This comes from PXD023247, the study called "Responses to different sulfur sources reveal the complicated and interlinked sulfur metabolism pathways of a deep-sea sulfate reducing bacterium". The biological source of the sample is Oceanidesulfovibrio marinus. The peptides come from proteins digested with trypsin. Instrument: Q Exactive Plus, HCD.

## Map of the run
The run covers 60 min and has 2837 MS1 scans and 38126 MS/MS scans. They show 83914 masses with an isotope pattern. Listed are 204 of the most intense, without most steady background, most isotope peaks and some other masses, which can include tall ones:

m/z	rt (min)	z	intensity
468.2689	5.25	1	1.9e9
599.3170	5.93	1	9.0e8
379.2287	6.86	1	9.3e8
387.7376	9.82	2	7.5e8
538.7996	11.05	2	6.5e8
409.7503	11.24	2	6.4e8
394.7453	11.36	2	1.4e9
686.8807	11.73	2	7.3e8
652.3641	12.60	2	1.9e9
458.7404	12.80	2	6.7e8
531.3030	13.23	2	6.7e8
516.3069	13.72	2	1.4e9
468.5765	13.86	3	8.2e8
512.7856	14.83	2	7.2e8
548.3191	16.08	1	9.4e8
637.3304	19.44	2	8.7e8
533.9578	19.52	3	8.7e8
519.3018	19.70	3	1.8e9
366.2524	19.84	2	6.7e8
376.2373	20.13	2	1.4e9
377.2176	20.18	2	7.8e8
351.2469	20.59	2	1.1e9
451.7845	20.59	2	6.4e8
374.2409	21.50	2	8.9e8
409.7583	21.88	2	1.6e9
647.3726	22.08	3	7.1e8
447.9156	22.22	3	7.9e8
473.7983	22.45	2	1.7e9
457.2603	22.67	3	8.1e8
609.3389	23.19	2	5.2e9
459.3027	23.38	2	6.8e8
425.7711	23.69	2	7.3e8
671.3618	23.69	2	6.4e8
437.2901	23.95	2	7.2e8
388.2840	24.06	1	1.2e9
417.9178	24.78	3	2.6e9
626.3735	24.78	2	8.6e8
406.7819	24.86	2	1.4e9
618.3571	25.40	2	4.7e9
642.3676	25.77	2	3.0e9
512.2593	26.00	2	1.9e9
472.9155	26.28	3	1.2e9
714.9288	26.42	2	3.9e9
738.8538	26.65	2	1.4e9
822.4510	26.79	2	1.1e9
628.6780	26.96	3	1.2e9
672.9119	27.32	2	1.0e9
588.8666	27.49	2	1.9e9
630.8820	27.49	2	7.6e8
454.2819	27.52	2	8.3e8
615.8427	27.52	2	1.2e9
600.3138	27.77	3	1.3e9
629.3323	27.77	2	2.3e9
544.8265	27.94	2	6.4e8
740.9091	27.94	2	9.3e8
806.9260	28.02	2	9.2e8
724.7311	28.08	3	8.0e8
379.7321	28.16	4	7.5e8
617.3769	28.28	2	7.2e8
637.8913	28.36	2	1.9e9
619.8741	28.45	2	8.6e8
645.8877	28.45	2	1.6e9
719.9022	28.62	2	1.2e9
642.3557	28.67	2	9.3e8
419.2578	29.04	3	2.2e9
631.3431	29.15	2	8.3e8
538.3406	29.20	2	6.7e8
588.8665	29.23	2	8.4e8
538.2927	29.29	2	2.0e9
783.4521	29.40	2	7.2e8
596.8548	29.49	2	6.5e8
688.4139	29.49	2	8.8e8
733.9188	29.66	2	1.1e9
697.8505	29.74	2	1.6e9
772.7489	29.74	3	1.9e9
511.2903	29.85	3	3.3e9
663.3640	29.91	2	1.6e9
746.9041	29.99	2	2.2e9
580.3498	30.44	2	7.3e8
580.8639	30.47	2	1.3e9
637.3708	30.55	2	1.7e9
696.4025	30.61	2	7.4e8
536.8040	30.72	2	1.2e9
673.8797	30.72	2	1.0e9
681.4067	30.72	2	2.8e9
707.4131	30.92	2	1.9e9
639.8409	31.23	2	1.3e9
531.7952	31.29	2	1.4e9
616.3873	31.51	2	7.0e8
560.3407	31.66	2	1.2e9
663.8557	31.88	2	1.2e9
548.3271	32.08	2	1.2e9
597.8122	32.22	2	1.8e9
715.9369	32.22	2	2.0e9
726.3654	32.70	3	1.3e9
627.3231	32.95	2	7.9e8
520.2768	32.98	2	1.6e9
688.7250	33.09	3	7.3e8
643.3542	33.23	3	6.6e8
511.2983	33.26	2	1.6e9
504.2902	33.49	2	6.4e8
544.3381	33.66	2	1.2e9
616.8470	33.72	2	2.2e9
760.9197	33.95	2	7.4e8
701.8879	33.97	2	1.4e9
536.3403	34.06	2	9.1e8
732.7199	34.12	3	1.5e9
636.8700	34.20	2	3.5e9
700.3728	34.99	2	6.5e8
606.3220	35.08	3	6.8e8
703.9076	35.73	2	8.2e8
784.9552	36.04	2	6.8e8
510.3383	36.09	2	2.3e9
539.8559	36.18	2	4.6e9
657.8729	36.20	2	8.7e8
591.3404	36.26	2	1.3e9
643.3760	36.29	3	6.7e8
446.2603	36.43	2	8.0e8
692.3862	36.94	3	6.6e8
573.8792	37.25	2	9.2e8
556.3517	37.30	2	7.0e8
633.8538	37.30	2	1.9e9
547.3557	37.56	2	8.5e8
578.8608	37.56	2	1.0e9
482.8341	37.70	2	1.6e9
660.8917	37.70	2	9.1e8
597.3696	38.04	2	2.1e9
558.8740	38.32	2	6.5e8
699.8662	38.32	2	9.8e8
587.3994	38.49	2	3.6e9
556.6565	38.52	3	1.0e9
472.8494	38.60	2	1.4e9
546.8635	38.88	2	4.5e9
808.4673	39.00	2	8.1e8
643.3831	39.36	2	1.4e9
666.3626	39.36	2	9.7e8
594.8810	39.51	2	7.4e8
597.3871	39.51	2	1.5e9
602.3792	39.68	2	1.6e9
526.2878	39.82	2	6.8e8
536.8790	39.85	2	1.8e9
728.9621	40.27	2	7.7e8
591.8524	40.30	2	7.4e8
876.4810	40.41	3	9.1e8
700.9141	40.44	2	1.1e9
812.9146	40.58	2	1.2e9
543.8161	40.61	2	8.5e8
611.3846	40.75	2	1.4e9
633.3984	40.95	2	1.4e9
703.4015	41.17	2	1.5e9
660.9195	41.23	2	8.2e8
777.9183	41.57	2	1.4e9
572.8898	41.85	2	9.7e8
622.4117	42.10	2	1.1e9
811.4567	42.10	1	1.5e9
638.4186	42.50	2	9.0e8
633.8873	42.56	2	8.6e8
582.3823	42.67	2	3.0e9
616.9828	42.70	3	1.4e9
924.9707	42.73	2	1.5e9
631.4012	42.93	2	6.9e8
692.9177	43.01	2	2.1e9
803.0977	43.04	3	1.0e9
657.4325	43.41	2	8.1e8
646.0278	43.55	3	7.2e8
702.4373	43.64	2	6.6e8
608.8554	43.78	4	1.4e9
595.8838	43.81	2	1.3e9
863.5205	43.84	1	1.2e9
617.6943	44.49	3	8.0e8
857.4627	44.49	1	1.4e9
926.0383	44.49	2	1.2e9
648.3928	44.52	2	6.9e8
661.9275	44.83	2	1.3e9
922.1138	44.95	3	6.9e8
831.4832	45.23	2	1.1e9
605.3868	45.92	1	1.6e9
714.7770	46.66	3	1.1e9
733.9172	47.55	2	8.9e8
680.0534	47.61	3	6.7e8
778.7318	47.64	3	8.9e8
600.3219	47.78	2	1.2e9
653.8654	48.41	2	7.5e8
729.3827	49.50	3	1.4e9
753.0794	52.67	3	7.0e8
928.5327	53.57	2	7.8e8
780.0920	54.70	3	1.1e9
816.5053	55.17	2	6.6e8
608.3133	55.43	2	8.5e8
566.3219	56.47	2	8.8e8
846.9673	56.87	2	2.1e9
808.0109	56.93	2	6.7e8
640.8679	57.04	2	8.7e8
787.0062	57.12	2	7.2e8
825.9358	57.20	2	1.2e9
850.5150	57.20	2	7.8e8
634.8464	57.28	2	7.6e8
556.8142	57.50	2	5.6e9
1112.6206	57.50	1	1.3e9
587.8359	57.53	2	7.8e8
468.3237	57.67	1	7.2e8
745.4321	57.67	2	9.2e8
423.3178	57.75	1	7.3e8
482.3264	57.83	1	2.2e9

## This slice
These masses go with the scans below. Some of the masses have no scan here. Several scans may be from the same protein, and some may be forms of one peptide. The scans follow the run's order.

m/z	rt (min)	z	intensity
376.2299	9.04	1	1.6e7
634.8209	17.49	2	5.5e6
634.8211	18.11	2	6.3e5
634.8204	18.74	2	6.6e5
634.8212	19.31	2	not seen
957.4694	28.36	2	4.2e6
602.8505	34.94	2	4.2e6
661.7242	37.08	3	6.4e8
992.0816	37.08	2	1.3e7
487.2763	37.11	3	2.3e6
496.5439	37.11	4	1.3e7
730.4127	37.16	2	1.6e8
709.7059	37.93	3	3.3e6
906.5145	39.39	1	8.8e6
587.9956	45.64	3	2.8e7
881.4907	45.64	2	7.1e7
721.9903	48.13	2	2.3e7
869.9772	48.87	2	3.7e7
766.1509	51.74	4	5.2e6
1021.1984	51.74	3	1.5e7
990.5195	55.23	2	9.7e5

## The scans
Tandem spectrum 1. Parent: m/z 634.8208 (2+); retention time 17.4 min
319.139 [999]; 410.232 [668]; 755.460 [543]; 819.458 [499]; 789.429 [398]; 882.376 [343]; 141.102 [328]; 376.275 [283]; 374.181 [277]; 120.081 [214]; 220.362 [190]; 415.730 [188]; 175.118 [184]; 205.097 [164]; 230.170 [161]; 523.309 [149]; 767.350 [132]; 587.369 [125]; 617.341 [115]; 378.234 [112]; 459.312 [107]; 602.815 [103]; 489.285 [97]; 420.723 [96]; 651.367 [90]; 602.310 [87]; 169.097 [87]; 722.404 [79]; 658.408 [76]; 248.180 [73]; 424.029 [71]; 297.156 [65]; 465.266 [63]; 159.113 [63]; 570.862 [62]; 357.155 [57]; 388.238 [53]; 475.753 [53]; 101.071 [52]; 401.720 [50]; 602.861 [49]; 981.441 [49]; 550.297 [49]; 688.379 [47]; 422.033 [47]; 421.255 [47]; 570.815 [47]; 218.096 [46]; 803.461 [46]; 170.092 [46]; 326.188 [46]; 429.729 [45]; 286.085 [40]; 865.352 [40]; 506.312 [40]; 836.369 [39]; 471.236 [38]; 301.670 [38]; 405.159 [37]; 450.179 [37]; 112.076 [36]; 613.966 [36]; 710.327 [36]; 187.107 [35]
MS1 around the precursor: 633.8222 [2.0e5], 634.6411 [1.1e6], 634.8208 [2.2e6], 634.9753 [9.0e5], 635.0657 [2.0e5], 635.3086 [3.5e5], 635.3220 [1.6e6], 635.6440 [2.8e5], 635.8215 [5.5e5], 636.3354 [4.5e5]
Fragment matches: y_1+ +K(+229.16) 376.275, y_2+ +M(+15.99) 523.309, y_3+ +Q 651.367, y_4+ +A 722.404, y_5+ +P 819.458, y_5++ 410.232, y_6++ +M 475.753, b_2+ +FG 205.097, b_3+ +N 319.139, b_4+ +M 450.179, y_2-CH4SO+ 459.312, y_3-CH4SO+ 587.369, y_4-CH4SO+ 658.408, y_5-CH4SO+ 755.460, y_5-CH4SO++ 378.234, y_5-NH3++ 401.720, precursor-CH4SO++ 602.815, PAQ internal 297.156, imm Q 101.071, imm F 120.081, whole tag 230.170
Top hit: FGNMPAQM(+15.99)K(+229.16)
ID confidence: 99%

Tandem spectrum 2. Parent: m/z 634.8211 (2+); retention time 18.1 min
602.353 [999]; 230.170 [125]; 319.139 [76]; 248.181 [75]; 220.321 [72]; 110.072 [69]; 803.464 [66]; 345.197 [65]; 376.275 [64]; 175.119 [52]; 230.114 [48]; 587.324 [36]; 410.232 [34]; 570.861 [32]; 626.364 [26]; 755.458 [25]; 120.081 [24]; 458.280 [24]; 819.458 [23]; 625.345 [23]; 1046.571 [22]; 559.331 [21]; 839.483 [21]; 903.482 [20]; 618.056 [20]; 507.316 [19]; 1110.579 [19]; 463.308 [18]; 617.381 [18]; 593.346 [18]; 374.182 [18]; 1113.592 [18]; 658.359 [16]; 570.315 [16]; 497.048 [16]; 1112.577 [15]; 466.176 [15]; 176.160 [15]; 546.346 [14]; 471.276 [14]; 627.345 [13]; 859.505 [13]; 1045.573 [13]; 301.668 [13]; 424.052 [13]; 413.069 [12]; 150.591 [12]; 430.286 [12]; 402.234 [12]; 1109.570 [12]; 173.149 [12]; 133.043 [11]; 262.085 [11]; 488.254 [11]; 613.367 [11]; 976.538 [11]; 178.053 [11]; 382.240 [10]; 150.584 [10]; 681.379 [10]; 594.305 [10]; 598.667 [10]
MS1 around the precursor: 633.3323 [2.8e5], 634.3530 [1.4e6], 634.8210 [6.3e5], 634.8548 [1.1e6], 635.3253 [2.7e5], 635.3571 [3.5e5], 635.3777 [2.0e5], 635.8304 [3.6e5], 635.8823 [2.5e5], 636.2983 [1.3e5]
Fragment matches: y_1+ +K(+229.16) 376.275, y_2+ +M 507.316, y_5+ +PAQ 803.464, y_5++ 402.234, b_3+ +FGN 319.139, b_4+ +M(+15.99) 466.176, y_4-NH3++ 345.197, imm F 120.081, whole tag 230.170
Top hit: FGNM(+15.99)PAQMK(+229.16)
ID confidence: 50%

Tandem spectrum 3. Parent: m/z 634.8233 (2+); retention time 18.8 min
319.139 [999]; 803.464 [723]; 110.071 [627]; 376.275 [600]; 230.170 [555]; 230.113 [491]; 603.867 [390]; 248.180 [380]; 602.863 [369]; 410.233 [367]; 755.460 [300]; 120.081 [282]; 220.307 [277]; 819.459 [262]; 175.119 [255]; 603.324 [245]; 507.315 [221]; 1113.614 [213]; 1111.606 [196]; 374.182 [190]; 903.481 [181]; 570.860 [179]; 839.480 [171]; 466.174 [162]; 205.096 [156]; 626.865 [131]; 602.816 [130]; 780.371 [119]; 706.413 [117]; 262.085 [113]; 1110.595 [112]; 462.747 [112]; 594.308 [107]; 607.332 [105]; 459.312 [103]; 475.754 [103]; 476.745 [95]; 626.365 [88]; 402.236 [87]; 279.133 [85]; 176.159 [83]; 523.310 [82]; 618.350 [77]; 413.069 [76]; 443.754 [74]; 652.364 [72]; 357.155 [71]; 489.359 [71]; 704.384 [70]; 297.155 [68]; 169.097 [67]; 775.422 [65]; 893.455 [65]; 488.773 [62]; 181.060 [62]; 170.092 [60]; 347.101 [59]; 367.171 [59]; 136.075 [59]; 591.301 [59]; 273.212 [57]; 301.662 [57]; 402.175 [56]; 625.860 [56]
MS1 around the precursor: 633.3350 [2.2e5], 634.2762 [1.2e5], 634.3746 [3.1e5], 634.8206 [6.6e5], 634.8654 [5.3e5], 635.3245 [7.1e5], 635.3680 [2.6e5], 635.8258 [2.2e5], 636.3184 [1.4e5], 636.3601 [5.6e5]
Same precursor as scan 1. A modification may sit on another residue here, which would move the fragments between the two sites. The peaks in common include that scan's b_2+, b_3+, y_1+ and y_6++.
Fragment matches: y_1+ +K(+229.16) 376.275, y_2+ +M 507.315, y_4+ +AQ 706.413, y_5+ +P 803.464, y_5++ 402.236, y_6++ +M(+15.99) 475.754, b_2+ +FG 205.096, b_3+ +N 319.139, b_4+ +M(+15.99) 466.174, y_3-NH3+ 618.350, y_6-CH4SO++ 443.754, b_4-CH4SO+ 402.175, precursor-CH4SO++ 602.816, PAQ internal 297.155, imm F 120.081, whole tag 230.170
Top hit: FGNM(+15.99)PAQMK(+229.16)
ID confidence: 98%

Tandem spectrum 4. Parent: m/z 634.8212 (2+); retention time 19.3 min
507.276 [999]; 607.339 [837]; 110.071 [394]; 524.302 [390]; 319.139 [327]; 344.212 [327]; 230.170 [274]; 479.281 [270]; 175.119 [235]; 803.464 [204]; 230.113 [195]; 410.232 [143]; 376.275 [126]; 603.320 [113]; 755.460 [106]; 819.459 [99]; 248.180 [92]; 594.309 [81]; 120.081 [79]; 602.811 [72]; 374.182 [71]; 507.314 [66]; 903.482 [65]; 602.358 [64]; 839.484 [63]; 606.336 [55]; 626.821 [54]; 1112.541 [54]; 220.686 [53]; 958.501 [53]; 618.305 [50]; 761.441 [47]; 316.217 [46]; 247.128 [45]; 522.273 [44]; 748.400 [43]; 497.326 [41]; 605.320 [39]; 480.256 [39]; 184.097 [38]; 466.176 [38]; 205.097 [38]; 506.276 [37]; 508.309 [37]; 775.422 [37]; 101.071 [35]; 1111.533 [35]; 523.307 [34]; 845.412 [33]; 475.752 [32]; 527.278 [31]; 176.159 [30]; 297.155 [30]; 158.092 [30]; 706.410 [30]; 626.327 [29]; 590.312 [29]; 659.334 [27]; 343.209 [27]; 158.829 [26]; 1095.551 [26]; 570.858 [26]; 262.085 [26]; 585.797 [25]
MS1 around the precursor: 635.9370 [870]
Same precursor as scan 1, but 2 min later. A modification may sit on another residue here, which would move the fragments between the two sites. Recurring here: that scan's b_2+, b_3+, y_1+ and y_6++.
Fragment matches: y_1+ +K(+229.16) 376.275, y_2+ +M 507.314, y_4+ +AQ 706.410, y_5+ +P 803.464, y_6++ +M(+15.99) 475.752, b_2+ +FG 205.097, b_3+ +N 319.139, b_4+ +M(+15.99) 466.176, imm Q 101.071, imm F 120.081, whole tag 230.170
Top hit: FGNM(+15.99)PAQMK(+229.16)
ID confidence: 80%

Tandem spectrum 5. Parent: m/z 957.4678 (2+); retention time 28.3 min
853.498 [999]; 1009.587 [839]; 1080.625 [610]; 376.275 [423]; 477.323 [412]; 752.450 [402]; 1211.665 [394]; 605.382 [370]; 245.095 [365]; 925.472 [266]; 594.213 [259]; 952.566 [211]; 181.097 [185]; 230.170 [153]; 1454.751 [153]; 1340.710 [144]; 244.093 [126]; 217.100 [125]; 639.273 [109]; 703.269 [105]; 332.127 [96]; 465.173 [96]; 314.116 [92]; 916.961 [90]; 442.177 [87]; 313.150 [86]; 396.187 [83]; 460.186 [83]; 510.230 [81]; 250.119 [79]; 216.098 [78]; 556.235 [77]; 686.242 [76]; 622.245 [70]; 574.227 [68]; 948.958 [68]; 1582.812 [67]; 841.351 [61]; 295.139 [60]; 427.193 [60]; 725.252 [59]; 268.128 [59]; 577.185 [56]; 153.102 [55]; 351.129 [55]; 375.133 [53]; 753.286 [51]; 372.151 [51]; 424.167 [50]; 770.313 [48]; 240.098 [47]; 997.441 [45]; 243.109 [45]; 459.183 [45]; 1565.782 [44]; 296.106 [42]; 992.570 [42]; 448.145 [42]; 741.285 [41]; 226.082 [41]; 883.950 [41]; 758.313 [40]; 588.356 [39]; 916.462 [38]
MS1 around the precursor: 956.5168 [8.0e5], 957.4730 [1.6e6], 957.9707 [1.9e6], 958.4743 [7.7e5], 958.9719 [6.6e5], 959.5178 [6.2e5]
Fragment matches: y_1+ +K(+229.16) 376.275, y_2+ +T 477.323, y_3+ +Q 605.382, y_4+ +F 752.450, y_5+ +T 853.498, y_6+ +V 952.566, y_7+ +G 1009.587, y_8+ +A 1080.625, y_9+ +M 1211.665, y_10+ +E 1340.710, y_11+ +N 1454.751, y_12+ +Q 1582.812, y_14++ +PS 883.950, b_2+ +M(+15.99)P 245.095, b_3+ +S 332.127, b_4+ +Q 460.186, b_5+ +N 574.227, b_6+ +E 703.269, y_3-NH3+ 588.356, y_7-NH3+ 992.570, y_12-NH3+ 1565.782, b_2-CH4SO+ 181.097, b_3-CH4SO+ 268.128, b_3-H2O+ 314.116, b_4-CH4SO+ 396.187, b_4-H2O+ 442.177, b_5-CH4SO+ 510.230, b_6-CH4SO+ 639.273, b_6-NH3+ 686.242, b_7-CH4SO+ 770.313, b_8-CH4SO+ 841.351, b_10-CH4SO+ 997.441, a_2+ 217.100, precursor-CH4SO++ 925.472, precursor-NH3++ 948.958, SQ internal 216.098, NE-H2O internal 226.082, QN internal 243.109, NE internal 244.093, PSQ-H2O internal 295.139, PSQ internal 313.150, QNE internal 372.151, NEM internal 375.133, PSQN internal 427.193, SQNE internal 459.183, PSQNE internal 556.235, whole tag 230.170
Top hit: M(+15.99)PSQNEMAGVTFQTK(+229.16)
ID confidence: 99%

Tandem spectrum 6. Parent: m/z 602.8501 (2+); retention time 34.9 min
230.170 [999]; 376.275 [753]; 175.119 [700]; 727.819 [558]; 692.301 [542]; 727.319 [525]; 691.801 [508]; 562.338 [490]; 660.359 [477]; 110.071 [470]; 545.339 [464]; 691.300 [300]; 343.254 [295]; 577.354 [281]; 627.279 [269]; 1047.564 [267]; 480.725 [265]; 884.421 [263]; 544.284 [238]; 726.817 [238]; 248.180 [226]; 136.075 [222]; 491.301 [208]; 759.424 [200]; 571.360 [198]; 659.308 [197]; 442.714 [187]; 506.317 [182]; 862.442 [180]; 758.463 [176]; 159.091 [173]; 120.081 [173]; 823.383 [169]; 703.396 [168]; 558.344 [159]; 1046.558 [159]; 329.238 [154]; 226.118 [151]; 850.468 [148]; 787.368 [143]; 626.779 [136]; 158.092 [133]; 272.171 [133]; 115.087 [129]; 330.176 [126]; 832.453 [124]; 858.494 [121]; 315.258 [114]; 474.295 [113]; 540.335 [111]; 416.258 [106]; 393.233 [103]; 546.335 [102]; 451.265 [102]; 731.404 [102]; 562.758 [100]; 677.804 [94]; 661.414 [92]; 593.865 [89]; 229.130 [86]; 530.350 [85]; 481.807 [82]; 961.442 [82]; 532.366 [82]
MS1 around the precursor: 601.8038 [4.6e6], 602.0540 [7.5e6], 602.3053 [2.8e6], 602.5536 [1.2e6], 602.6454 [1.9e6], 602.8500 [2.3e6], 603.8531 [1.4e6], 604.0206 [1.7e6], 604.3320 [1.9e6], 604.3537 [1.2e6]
Fragment matches: y_1+ +R 175.119, y_7+ 731.404, y_8+ +M 862.442, b_1+ +(+229.16)-L 343.254, b_2+ +M 474.295, b_4+ +AD 660.359, b_5+ +V 759.424, b_6+ +V 858.494, y_1-NH3+ 158.092, y_2-NH3+ 229.130, y_3-NH3+ 330.176, a_1+ 315.258, whole tag 230.170
Top hit: (+229.16)-LMADVVTAR
ID confidence: 99%

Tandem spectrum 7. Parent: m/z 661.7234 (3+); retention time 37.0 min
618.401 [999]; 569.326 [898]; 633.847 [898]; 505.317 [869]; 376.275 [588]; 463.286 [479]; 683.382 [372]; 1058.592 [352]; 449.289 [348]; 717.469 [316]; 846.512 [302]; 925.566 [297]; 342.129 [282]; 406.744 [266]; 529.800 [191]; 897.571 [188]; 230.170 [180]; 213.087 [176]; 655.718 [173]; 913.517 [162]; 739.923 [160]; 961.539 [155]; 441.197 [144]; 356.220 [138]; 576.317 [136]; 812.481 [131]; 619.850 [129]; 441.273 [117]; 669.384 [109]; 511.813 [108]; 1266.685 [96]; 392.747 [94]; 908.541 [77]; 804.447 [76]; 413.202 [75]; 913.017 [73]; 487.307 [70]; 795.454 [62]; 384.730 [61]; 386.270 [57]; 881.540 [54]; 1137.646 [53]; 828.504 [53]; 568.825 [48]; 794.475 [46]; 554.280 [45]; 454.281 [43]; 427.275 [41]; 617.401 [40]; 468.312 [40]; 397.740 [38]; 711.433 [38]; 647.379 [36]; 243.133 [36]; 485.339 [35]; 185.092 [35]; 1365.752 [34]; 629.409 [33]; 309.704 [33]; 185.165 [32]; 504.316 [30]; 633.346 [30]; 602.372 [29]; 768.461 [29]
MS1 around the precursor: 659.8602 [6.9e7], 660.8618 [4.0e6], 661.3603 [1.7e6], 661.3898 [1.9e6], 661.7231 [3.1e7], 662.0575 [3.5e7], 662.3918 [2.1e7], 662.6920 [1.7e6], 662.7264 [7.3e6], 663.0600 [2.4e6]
Fragment matches: y_1+ +K(+229.16) 376.275, y_2+ +E 505.317, y_3+ +L 618.401, y_3++ 309.704, y_4+ +V 717.469, y_5+ +E 846.512, y_6+ +D 961.539, y_7+ +P 1058.592, y_7++ 529.800, b_1+ +(+229.16)-R 386.270, b_2+ +V 485.339, b_4+ +PE 711.433, b_4++ 356.220, b_5+ +T 812.481, b_5++ 406.744, b_6+ +L 925.566, b_6++ 463.286, b_7++ +P 511.813, b_8+ +D 1137.646, b_8++ 569.326, b_9+ +E 1266.685, b_9++ 633.847, b_10+ +V 1365.752, b_10++ 683.382, b_11++ +L 739.923, b_12++ +E 804.447, y_2-H2O+ 487.307, y_5-H2O+ 828.504, b_2-NH3+ 468.312, b_5-H2O+ 794.475, b_5-NH3+ 795.454, b_5-H2O++ 397.740, b_6-NH3+ 908.541, b_6-H2O++ 454.281, a_6+ 897.571, precursor-H2O+++ 655.718, PD-CO internal 185.092, PD internal 213.087, LE internal 243.133, PDE internal 342.129, PDEV internal 441.197, PDEVL internal 554.280, whole tag 230.170
Top hit: (+229.16)-RVPETLPDEVLEK(+229.16)
ID confidence: 99%

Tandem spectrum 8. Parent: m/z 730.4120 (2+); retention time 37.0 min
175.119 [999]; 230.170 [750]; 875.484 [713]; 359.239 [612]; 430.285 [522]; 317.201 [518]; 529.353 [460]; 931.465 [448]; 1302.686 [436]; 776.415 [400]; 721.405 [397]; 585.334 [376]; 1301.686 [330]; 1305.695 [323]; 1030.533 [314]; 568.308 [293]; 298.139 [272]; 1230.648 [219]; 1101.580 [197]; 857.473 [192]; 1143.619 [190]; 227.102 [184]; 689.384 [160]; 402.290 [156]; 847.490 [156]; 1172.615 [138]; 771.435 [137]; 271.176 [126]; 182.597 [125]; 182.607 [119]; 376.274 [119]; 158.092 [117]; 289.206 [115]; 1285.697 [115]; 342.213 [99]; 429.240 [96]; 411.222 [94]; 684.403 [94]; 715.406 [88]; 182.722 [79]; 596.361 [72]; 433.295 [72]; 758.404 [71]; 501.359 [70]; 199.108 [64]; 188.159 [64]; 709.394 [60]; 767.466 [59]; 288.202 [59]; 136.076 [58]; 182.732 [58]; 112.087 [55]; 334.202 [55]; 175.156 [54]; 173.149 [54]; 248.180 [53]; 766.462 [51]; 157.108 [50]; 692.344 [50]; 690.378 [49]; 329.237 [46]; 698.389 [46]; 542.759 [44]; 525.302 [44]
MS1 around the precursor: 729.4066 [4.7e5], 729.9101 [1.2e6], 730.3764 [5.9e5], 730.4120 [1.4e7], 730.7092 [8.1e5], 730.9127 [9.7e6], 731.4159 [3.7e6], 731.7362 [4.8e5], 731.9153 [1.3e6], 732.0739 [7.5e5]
Fragment matches: y_1+ +R 175.119, y_2+ +L 288.202, y_3+ +A 359.239, y_5+ +PE 585.334, y_6+ +V 684.403, y_7+ +S 771.435, y_8+ +C(+57.02) 931.465, y_9+ +V 1030.533, y_10+ +L 1143.619, b_1+ +(+229.16)-S 317.201, b_2+ +L 430.285, b_3+ +V 529.353, b_4+ +C(+57.02) 689.384, b_5+ +S 776.415, b_6+ +V 875.484, b_8+ +PE 1101.580, b_9+ +A 1172.615, b_10+ +L 1285.697, y_1-H2O+ 157.108, y_1-NH3+ 158.092, y_2-NH3+ 271.176, y_3-NH3+ 342.213, y_5-NH3+ 568.308, b_5-H2O+ 758.404, b_6-H2O+ 857.473, a_1+ 289.206, a_2+ 402.290, a_3+ 501.359, a_6+ 847.490, precursor-H2O++ 721.405, PE-CO internal 199.108, PE internal 227.102, PEA internal 298.139, PEAL internal 411.222, imm R-NH3 112.087, whole tag 230.170
Top hit: (+229.16)-SLVC(+57.02)SVPEALR
ID confidence: 99%

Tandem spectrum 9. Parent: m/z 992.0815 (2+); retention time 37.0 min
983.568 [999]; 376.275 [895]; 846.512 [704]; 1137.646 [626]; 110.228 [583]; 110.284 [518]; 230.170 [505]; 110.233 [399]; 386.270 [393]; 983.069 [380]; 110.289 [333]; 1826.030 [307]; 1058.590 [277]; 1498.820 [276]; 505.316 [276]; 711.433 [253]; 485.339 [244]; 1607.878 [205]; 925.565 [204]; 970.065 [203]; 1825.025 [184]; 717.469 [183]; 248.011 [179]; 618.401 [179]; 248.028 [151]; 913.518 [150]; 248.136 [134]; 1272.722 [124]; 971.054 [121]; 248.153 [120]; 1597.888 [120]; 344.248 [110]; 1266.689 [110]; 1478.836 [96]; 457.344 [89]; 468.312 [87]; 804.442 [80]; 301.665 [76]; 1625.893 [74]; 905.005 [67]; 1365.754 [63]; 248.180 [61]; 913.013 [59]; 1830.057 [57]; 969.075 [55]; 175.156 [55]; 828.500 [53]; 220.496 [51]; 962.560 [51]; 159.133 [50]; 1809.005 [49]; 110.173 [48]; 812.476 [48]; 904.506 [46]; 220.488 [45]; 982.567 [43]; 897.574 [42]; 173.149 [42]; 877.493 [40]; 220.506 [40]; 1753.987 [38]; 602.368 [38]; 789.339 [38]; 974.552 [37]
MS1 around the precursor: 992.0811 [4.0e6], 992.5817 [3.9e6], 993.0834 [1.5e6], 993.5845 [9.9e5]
The same neutral mass as scan 7, in a different charge state and at about the same time. Recurring here: that scan's b_10+, b_12++, y_1+, y_2+, y_3+, y_4+, y_5+ and y_7+.
Fragment matches: y_1+ +K(+229.16) 376.275, y_2+ +E 505.316, y_3+ +L 618.401, y_4+ +V 717.469, y_5+ +E 846.512, y_7+ +PD 1058.590, y_9+ +TL 1272.722, y_11+ +PE 1498.820, y_12+ +V 1597.888, b_1+ +(+229.16)-R 386.270, b_2+ +V 485.339, b_4+ +PE 711.433, b_5+ +T 812.476, b_6+ +L 925.565, b_8+ +PD 1137.646, b_9+ +E 1266.689, b_10+ +V 1365.754, b_11+ +L 1478.836, b_12+ +E 1607.878, b_12++ 804.442, y_5-H2O+ 828.500, b_2-NH3+ 468.312, a_2+ 457.344, a_6+ 897.574, precursor-H2O++ 983.069, precursor-NH3++ 983.568, whole tag 230.170
Top hit: (+229.16)-RVPETLPDEVLEK(+229.16)
ID confidence: 99%

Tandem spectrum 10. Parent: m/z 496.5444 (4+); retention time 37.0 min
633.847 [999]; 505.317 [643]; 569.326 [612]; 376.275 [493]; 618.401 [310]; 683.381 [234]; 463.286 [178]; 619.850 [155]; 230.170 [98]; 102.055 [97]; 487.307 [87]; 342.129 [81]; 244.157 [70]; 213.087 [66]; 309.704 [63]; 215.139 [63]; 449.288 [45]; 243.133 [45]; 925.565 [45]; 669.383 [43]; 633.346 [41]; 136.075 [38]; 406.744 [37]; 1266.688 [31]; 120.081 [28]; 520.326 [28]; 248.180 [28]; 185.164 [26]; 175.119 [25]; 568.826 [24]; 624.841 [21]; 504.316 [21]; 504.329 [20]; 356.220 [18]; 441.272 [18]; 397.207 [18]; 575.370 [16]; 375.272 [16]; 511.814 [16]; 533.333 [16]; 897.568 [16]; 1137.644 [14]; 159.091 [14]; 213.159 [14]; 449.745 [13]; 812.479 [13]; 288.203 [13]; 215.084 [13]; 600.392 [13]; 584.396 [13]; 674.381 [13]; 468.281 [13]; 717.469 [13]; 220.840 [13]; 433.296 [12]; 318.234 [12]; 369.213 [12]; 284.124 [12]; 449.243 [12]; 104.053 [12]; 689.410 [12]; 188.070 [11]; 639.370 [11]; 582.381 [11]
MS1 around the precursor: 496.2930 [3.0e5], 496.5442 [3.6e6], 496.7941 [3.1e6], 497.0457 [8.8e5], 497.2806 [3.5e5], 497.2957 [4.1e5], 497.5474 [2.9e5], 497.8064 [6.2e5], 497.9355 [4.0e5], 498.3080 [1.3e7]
The same neutral mass as scan 9, at another charge and at about the same time. Shared peaks include scan 9's b_5+, b_6+, b_8+, b_9+, y_1+, y_2+, y_3+ and y_4+.
Fragment matches: y_1+ +K(+229.16) 376.275, y_2+ +E 505.317, y_3+ +L 618.401, y_3++ 309.704, y_4+ +V 717.469, b_4++ 356.220, b_5+ +T 812.479, b_5++ 406.744, b_6+ +L 925.565, b_6++ 463.286, b_7++ +P 511.814, b_8+ +D 1137.644, b_8++ 569.326, b_9+ +E 1266.688, b_9++ 633.847, b_10++ +V 683.381, y_2-H2O+ 487.307, y_2-H2O++ 244.157, y_3-H2O+ 600.392, b_9-H2O++ 624.841, b_10-H2O++ 674.381, a_6+ 897.568, VL-CO internal 185.164, PD internal 213.087, VL internal 213.159, TL internal 215.139, LE internal 243.133, PDE internal 342.129, imm E 102.055, whole tag 230.170
Top hit: (+229.16)-RVPETLPDEVLEK(+229.16)
ID confidence: 99%

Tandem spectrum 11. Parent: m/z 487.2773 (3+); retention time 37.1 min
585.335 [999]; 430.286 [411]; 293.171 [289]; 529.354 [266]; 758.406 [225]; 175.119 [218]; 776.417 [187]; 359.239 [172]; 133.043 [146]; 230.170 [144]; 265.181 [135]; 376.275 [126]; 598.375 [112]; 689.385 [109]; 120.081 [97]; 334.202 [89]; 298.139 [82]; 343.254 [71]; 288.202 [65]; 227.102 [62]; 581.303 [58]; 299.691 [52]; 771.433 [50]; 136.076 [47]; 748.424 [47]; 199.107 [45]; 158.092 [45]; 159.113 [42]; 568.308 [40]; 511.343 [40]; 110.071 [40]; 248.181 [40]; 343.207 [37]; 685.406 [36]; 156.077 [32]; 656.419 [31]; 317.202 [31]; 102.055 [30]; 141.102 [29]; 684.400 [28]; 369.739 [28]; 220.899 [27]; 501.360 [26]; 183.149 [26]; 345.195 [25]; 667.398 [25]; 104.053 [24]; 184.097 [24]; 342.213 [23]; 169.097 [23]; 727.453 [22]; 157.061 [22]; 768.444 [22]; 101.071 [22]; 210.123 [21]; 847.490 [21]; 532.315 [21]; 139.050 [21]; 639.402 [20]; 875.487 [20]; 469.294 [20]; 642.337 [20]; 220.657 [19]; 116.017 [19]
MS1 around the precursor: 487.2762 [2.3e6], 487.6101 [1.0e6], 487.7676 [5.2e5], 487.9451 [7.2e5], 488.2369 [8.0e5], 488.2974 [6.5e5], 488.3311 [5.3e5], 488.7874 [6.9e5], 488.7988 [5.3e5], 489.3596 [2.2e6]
The same neutral mass as scan 8, at another charge and at about the same time. The peaks in common include that scan's b_5+, b_6+, y_1+, y_2+, y_3+, y_5+, y_6+ and y_7+.
Fragment matches: y_1+ +R 175.119, y_2+ +L 288.202, y_3+ +A 359.239, y_5+ +PE 585.335, y_5++ 293.171, y_6+ +V 684.400, y_7+ +S 771.433, b_1+ +(+229.16)-S 317.202, b_2+ +L 430.286, b_3+ +V 529.354, b_4+ +C(+57.02) 689.385, b_5+ +S 776.417, b_6+ +V 875.487, y_1-NH3+ 158.092, y_3-NH3+ 342.213, y_5-NH3+ 568.308, b_3-H2O+ 511.343, b_5-H2O+ 758.406, a_3+ 501.360, a_5+ 748.424, a_6+ 847.490, PE-CO internal 199.107, PE internal 227.102, PEA internal 298.139, imm E 102.055, imm C(cam) 133.043, whole tag 230.170
Top hit: (+229.16)-SLVC(+57.02)SVPEALR
ID confidence: 99%

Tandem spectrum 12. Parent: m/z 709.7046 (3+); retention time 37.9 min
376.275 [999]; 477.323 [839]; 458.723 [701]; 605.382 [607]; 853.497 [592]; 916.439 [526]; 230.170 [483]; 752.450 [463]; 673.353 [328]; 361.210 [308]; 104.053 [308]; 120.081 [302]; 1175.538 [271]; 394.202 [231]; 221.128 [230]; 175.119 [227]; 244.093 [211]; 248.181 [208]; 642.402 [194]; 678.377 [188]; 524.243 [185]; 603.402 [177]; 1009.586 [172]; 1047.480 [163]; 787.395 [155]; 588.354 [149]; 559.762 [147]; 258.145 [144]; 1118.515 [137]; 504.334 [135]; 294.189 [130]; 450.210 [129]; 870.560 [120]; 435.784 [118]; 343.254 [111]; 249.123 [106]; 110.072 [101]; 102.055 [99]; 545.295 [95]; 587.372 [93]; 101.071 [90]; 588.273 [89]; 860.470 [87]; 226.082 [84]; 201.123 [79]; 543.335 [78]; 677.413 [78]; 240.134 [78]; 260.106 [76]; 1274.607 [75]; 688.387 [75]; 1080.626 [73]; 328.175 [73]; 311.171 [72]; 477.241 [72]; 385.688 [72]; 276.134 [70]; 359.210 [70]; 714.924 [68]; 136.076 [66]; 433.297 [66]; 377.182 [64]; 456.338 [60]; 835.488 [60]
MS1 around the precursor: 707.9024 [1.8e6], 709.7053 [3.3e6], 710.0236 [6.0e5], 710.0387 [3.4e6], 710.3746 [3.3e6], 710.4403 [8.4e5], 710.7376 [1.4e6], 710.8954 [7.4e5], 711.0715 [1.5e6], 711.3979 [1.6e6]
Against scan 5, the neutral mass is about 213.17 Da heavier. Shared peaks include that scan's y_1+, y_2+, y_3+, y_4+, y_5+, y_7+ and y_8+. Shifted by that mass: scan 5's b_3+ to 545.295, b_4+ to 673.353, b_5+ to 787.395, b_6+ to 916.439.
Fragment matches: y_1+ +K(+229.16) 376.275, y_2+ +T 477.323, y_3+ +Q 605.382, y_4+ +F 752.450, y_5+ +T 853.497, y_7+ +GV 1009.586, y_8+ +A 1080.626, b_1+ +(+229.16)-M 361.210, b_3+ +PS 545.295, b_4+ +Q 673.353, b_5+ +N 787.395, b_6+ +E 916.439, b_7+ +M 1047.480, b_8+ +A 1118.515, b_9+ +G 1175.538, b_10+ +V 1274.607, y_3-H2O+ 587.372, y_3-NH3+ 588.354, y_3-H2O++ 294.189, y_5-H2O+ 835.488, VT internal 201.123, TF-CO internal 221.128, NE-H2O internal 226.082, GVT-H2O internal 240.134, NE internal 244.093, TF internal 249.123, GVT internal 258.145, MAG internal 260.106, FQ internal 276.134, TFQ internal 377.182, imm Q 101.071, imm E 102.055, imm M 104.053, imm F 120.081, whole tag 230.170
Top hit: (+229.16)-MPSQNEMAGVTFQTK(+229.16)
ID confidence: 99%

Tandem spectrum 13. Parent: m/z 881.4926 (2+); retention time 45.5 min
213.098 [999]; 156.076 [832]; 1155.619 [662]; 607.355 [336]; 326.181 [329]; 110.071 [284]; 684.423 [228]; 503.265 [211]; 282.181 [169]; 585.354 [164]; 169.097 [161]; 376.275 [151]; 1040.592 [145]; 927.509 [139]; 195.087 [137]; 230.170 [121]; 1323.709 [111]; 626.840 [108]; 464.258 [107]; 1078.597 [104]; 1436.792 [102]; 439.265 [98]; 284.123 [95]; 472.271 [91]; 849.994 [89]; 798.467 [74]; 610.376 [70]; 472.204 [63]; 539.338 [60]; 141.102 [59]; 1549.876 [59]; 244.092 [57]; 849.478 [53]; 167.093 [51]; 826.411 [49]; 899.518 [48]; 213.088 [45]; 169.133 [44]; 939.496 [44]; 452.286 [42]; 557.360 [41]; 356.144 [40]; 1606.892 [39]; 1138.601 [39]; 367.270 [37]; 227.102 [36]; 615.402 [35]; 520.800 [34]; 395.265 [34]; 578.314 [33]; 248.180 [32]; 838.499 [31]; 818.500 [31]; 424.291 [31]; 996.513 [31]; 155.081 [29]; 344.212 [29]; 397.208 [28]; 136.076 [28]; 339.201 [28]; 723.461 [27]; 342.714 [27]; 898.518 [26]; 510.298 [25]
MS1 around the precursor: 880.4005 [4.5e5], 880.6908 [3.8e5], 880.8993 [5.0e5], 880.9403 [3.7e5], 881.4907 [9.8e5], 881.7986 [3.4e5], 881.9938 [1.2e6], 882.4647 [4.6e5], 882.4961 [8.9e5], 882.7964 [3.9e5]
Fragment matches: y_1+ +H 156.076, y_2+ +G 213.098, y_3+ +I 326.181, y_4+ +L 439.265, y_5+ +A 510.298, y_6+ +P 607.355, b_2+ +(+229.16)-GG 344.212, b_3+ +Q 472.271, b_4+ +I 585.354, b_5+ +V 684.423, b_6+ +N 798.467, b_7+ +E 927.509, b_8+ +L 1040.592, b_9+ +D 1155.619, b_11+ +PA 1323.709, b_12+ +L 1436.792, b_13+ +I 1549.876, b_14+ +G 1606.892, y_2-H2O+ 195.087, b_9-NH3+ 1138.601, a_4+ 557.360, a_7+ 899.518, PA-CO internal 141.102, PA internal 169.097, DP internal 213.088, NE internal 244.092, PAL internal 282.181, DPA internal 284.123, PALI internal 395.265, LDPA internal 397.208, PALIG internal 452.286, NELD internal 472.204, imm H 110.071, whole tag 230.170
Top hit: (+229.16)-GGQIVNELDPALIGH
ID confidence: 99%

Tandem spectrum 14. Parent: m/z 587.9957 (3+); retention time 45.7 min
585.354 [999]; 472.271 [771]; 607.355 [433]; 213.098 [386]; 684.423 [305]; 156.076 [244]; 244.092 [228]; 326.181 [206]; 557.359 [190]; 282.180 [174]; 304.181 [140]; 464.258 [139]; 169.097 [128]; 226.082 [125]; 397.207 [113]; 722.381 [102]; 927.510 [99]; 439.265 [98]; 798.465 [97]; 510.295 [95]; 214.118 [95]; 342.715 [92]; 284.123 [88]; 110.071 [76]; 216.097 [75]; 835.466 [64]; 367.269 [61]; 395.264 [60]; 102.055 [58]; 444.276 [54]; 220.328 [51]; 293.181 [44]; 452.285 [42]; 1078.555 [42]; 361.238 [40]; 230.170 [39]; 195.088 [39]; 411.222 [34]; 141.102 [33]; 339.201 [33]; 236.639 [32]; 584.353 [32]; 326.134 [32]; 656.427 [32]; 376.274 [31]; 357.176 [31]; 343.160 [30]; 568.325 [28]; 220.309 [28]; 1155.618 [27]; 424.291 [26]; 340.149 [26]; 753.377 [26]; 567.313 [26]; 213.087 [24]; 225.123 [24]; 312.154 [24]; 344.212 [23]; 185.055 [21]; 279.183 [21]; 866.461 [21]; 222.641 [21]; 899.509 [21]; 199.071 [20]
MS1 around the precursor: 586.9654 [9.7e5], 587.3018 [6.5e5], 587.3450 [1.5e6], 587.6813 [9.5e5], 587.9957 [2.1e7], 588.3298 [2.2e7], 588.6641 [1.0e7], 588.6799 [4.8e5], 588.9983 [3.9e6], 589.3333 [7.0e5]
Same neutral mass as scan 13, at another charge and at about the same time. Recurring here: that scan's b_6+, b_7+, b_9+, y_1+, y_2+, y_3+, y_4+ and y_6+.
Fragment matches: y_1+ +H 156.076, y_2+ +G 213.098, y_3+ +I 326.181, y_4+ +L 439.265, y_6+ +PA 607.355, y_6++ 304.181, y_7+ +D 722.381, y_8+ +L 835.466, y_10+ +NE 1078.555, b_2+ +(+229.16)-GG 344.212, b_3+ +Q 472.271, b_4+ +I 585.354, b_5+ +V 684.423, b_6+ +N 798.465, b_7+ +E 927.510, b_9+ +LD 1155.618, y_2-H2O+ 195.088, b_4-NH3+ 568.325, a_3+ 444.276, a_4+ 557.359, a_5+ 656.427, a_7+ 899.509, PA-CO internal 141.102, PA internal 169.097, DP internal 213.087, VN internal 214.118, NE-CO internal 216.097, NE-H2O internal 226.082, NE internal 244.092, PAL internal 282.180, DPA internal 284.123, VNE internal 343.160, NEL internal 357.176, PALI internal 395.264, LDPA internal 397.207, PALIG internal 452.285, imm E 102.055, imm H 110.071, whole tag 230.170
Top hit: (+229.16)-GGQIVNELDPALIGH
ID confidence: 99%

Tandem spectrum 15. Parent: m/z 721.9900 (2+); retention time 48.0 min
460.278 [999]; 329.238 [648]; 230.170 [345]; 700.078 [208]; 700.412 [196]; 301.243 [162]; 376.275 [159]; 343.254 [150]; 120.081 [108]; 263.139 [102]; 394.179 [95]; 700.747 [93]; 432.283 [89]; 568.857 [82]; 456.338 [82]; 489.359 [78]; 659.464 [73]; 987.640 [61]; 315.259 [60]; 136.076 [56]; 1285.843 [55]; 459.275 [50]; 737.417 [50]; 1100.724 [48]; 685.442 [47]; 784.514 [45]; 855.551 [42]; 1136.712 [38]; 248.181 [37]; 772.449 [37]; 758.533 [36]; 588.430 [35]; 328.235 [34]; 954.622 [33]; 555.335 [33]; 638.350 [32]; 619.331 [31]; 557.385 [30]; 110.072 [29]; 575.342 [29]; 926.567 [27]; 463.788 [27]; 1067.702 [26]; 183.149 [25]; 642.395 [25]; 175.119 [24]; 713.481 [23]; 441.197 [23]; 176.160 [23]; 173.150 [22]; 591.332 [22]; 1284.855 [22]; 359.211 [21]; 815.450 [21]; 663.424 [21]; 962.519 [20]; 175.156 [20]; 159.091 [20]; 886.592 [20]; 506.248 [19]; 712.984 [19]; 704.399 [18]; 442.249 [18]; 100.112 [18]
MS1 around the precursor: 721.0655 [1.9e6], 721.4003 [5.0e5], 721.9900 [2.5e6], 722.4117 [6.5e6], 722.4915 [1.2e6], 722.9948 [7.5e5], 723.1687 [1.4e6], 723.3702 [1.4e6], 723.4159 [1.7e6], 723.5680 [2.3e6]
Fragment matches: y_1+ +K(+229.16) 376.275, y_2+ +L 489.359, y_3+ +V 588.430, y_4+ +A 659.464, y_5+ +V 758.533, y_6+ +Q 886.592, y_7+ +T 987.640, y_8+ +I 1100.724, b_1+ +(+229.16)-I 343.254, b_2+ +I 456.338, b_3+ +T 557.385, b_4+ +Q 685.442, b_5+ +V 784.514, b_6+ +A 855.551, b_7+ +V 954.622, b_8+ +L 1067.702, a_1+ 315.259, precursor-H2O++ 712.984, precursor-NH3++ 713.481, whole tag 230.170
Top hit: (+229.16)-IITQVAVLK(+229.16)
ID confidence: 99%

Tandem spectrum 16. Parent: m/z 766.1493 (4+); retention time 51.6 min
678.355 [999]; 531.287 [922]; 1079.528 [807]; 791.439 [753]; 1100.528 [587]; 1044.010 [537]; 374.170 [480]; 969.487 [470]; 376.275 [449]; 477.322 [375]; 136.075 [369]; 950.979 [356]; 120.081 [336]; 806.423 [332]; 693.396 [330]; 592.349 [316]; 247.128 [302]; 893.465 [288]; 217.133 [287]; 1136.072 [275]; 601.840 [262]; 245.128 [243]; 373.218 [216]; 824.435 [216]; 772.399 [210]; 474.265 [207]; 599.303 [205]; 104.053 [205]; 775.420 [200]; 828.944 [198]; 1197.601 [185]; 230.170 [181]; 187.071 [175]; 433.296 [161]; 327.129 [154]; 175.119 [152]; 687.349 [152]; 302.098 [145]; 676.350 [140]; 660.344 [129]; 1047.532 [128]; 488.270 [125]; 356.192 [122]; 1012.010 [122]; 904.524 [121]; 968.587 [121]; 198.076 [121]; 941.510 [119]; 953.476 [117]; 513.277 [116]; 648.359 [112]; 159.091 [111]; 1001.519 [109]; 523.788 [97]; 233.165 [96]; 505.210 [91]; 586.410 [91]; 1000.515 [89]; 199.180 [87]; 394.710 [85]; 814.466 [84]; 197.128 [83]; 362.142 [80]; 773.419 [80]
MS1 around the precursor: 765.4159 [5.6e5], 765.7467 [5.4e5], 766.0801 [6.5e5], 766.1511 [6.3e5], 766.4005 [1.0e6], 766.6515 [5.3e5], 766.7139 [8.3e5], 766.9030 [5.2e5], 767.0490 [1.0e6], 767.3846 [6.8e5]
Fragment matches: y_1+ +R 175.119, y_3+ +PT 373.218, y_4+ +T 474.265, y_5+ +G 531.287, y_6+ +F 678.355, y_7+ +I 791.439, y_8+ +I 904.524, b_4+ 676.350, b_5+ +V 775.420, b_9++ 601.840, b_12++ +PED 772.399, b_13++ +L 828.944, b_14++ +E 893.465, b_15++ +D 950.979, b_17++ +AD 1044.010, b_18++ +A 1079.528, b_19++ +I 1136.072, y_3-NH3+ 356.192, y_5-H2O+ 513.277, y_6-H2O+ 660.344, a_4+ 648.359, AD internal 187.071, DAD internal 302.098, imm M 104.053, imm F 120.081, whole tag 230.170
Top hit: (+229.16)-LM(+15.99)ADVVTARPEDLEDADAIIFGTPTR
ID confidence: 99%

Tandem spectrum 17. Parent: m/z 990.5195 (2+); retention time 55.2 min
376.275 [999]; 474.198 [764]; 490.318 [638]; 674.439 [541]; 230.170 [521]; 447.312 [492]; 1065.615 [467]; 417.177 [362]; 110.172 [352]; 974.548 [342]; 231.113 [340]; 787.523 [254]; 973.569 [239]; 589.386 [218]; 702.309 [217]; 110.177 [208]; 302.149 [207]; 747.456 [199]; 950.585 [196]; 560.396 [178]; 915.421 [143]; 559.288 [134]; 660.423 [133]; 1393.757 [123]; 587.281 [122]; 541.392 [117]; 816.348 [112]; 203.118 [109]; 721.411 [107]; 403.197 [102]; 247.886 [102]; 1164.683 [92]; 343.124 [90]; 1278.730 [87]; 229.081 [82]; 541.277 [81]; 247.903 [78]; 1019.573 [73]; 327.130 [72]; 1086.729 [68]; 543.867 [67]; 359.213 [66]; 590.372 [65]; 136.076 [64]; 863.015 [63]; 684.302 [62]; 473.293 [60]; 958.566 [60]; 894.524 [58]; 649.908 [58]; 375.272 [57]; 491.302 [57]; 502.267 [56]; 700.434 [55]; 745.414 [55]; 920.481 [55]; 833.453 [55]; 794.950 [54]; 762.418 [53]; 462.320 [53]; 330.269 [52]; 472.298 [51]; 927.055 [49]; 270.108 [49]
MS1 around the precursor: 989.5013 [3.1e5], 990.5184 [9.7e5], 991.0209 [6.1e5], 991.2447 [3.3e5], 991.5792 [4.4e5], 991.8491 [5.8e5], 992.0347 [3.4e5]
Fragment matches: no assignments
Top hit: unknown

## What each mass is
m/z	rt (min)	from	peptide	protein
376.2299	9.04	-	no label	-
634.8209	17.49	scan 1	FGNMPAQM(+15.99)K(+229.16)	wrbA
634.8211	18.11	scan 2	FGNM(+15.99)PAQMK(+229.16) (uncertain)	wrbA, if the peptide is right
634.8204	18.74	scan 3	FGNM(+15.99)PAQMK(+229.16)	wrbA
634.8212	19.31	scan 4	FGNM(+15.99)PAQMK(+229.16) (uncertain)	wrbA, if the peptide is right
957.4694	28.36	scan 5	M(+15.99)PSQNEMAGVTFQTK(+229.16)	wrbA
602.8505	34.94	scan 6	(+229.16)-LMADVVTAR	wrbA
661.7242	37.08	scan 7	(+229.16)-RVPETLPDEVLEK(+229.16)	wrbA
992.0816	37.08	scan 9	(+229.16)-RVPETLPDEVLEK(+229.16)	wrbA
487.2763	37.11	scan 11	(+229.16)-SLVC(+57.02)SVPEALR	Fructose-bisphosphate aldolase (A0ABX6NHT3)
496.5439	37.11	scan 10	(+229.16)-RVPETLPDEVLEK(+229.16)	wrbA
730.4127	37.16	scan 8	(+229.16)-SLVC(+57.02)SVPEALR	Fructose-bisphosphate aldolase (A0ABX6NHT3)
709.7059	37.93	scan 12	(+229.16)-MPSQNEMAGVTFQTK(+229.16)	wrbA
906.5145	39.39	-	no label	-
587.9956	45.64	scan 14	(+229.16)-GGQIVNELDPALIGH	Fructose-bisphosphate aldolase (A0ABX6NHT3)
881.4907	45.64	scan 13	(+229.16)-GGQIVNELDPALIGH	Fructose-bisphosphate aldolase (A0ABX6NHT3)
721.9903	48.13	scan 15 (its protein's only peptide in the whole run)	(+229.16)-IITQVAVLK(+229.16)	DUF4296 domain-containing protein (A0ABX6NGY6) (rests on one peptide)
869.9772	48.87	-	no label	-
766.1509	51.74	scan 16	(+229.16)-LM(+15.99)ADVVTARPEDLEDADAIIFGTPTR	wrbA
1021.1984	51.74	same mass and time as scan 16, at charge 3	(+229.16)-LM(+15.99)ADVVTARPEDLEDADAIIFGTPTR	wrbA
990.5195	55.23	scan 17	no label	-

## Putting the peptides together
- Scans 1, 3, 5, 6, 7, 9, 10, 12 and 16: 5 peptides of NAD(P)H:quinone oxidoreductase (wrbA, A0ABX6NCL7). These scans cover residues 37-49, 58-92 and 178-192 of its 203 residues. Scans 2 and 4 may belong here too.
- Scans 8, 11, 13 and 14: 2 peptides of Fructose-bisphosphate aldolase (E8L03_15230, A0ABX6NHT3). These scans cover residues 92-102 and 148-162 of its 253 residues.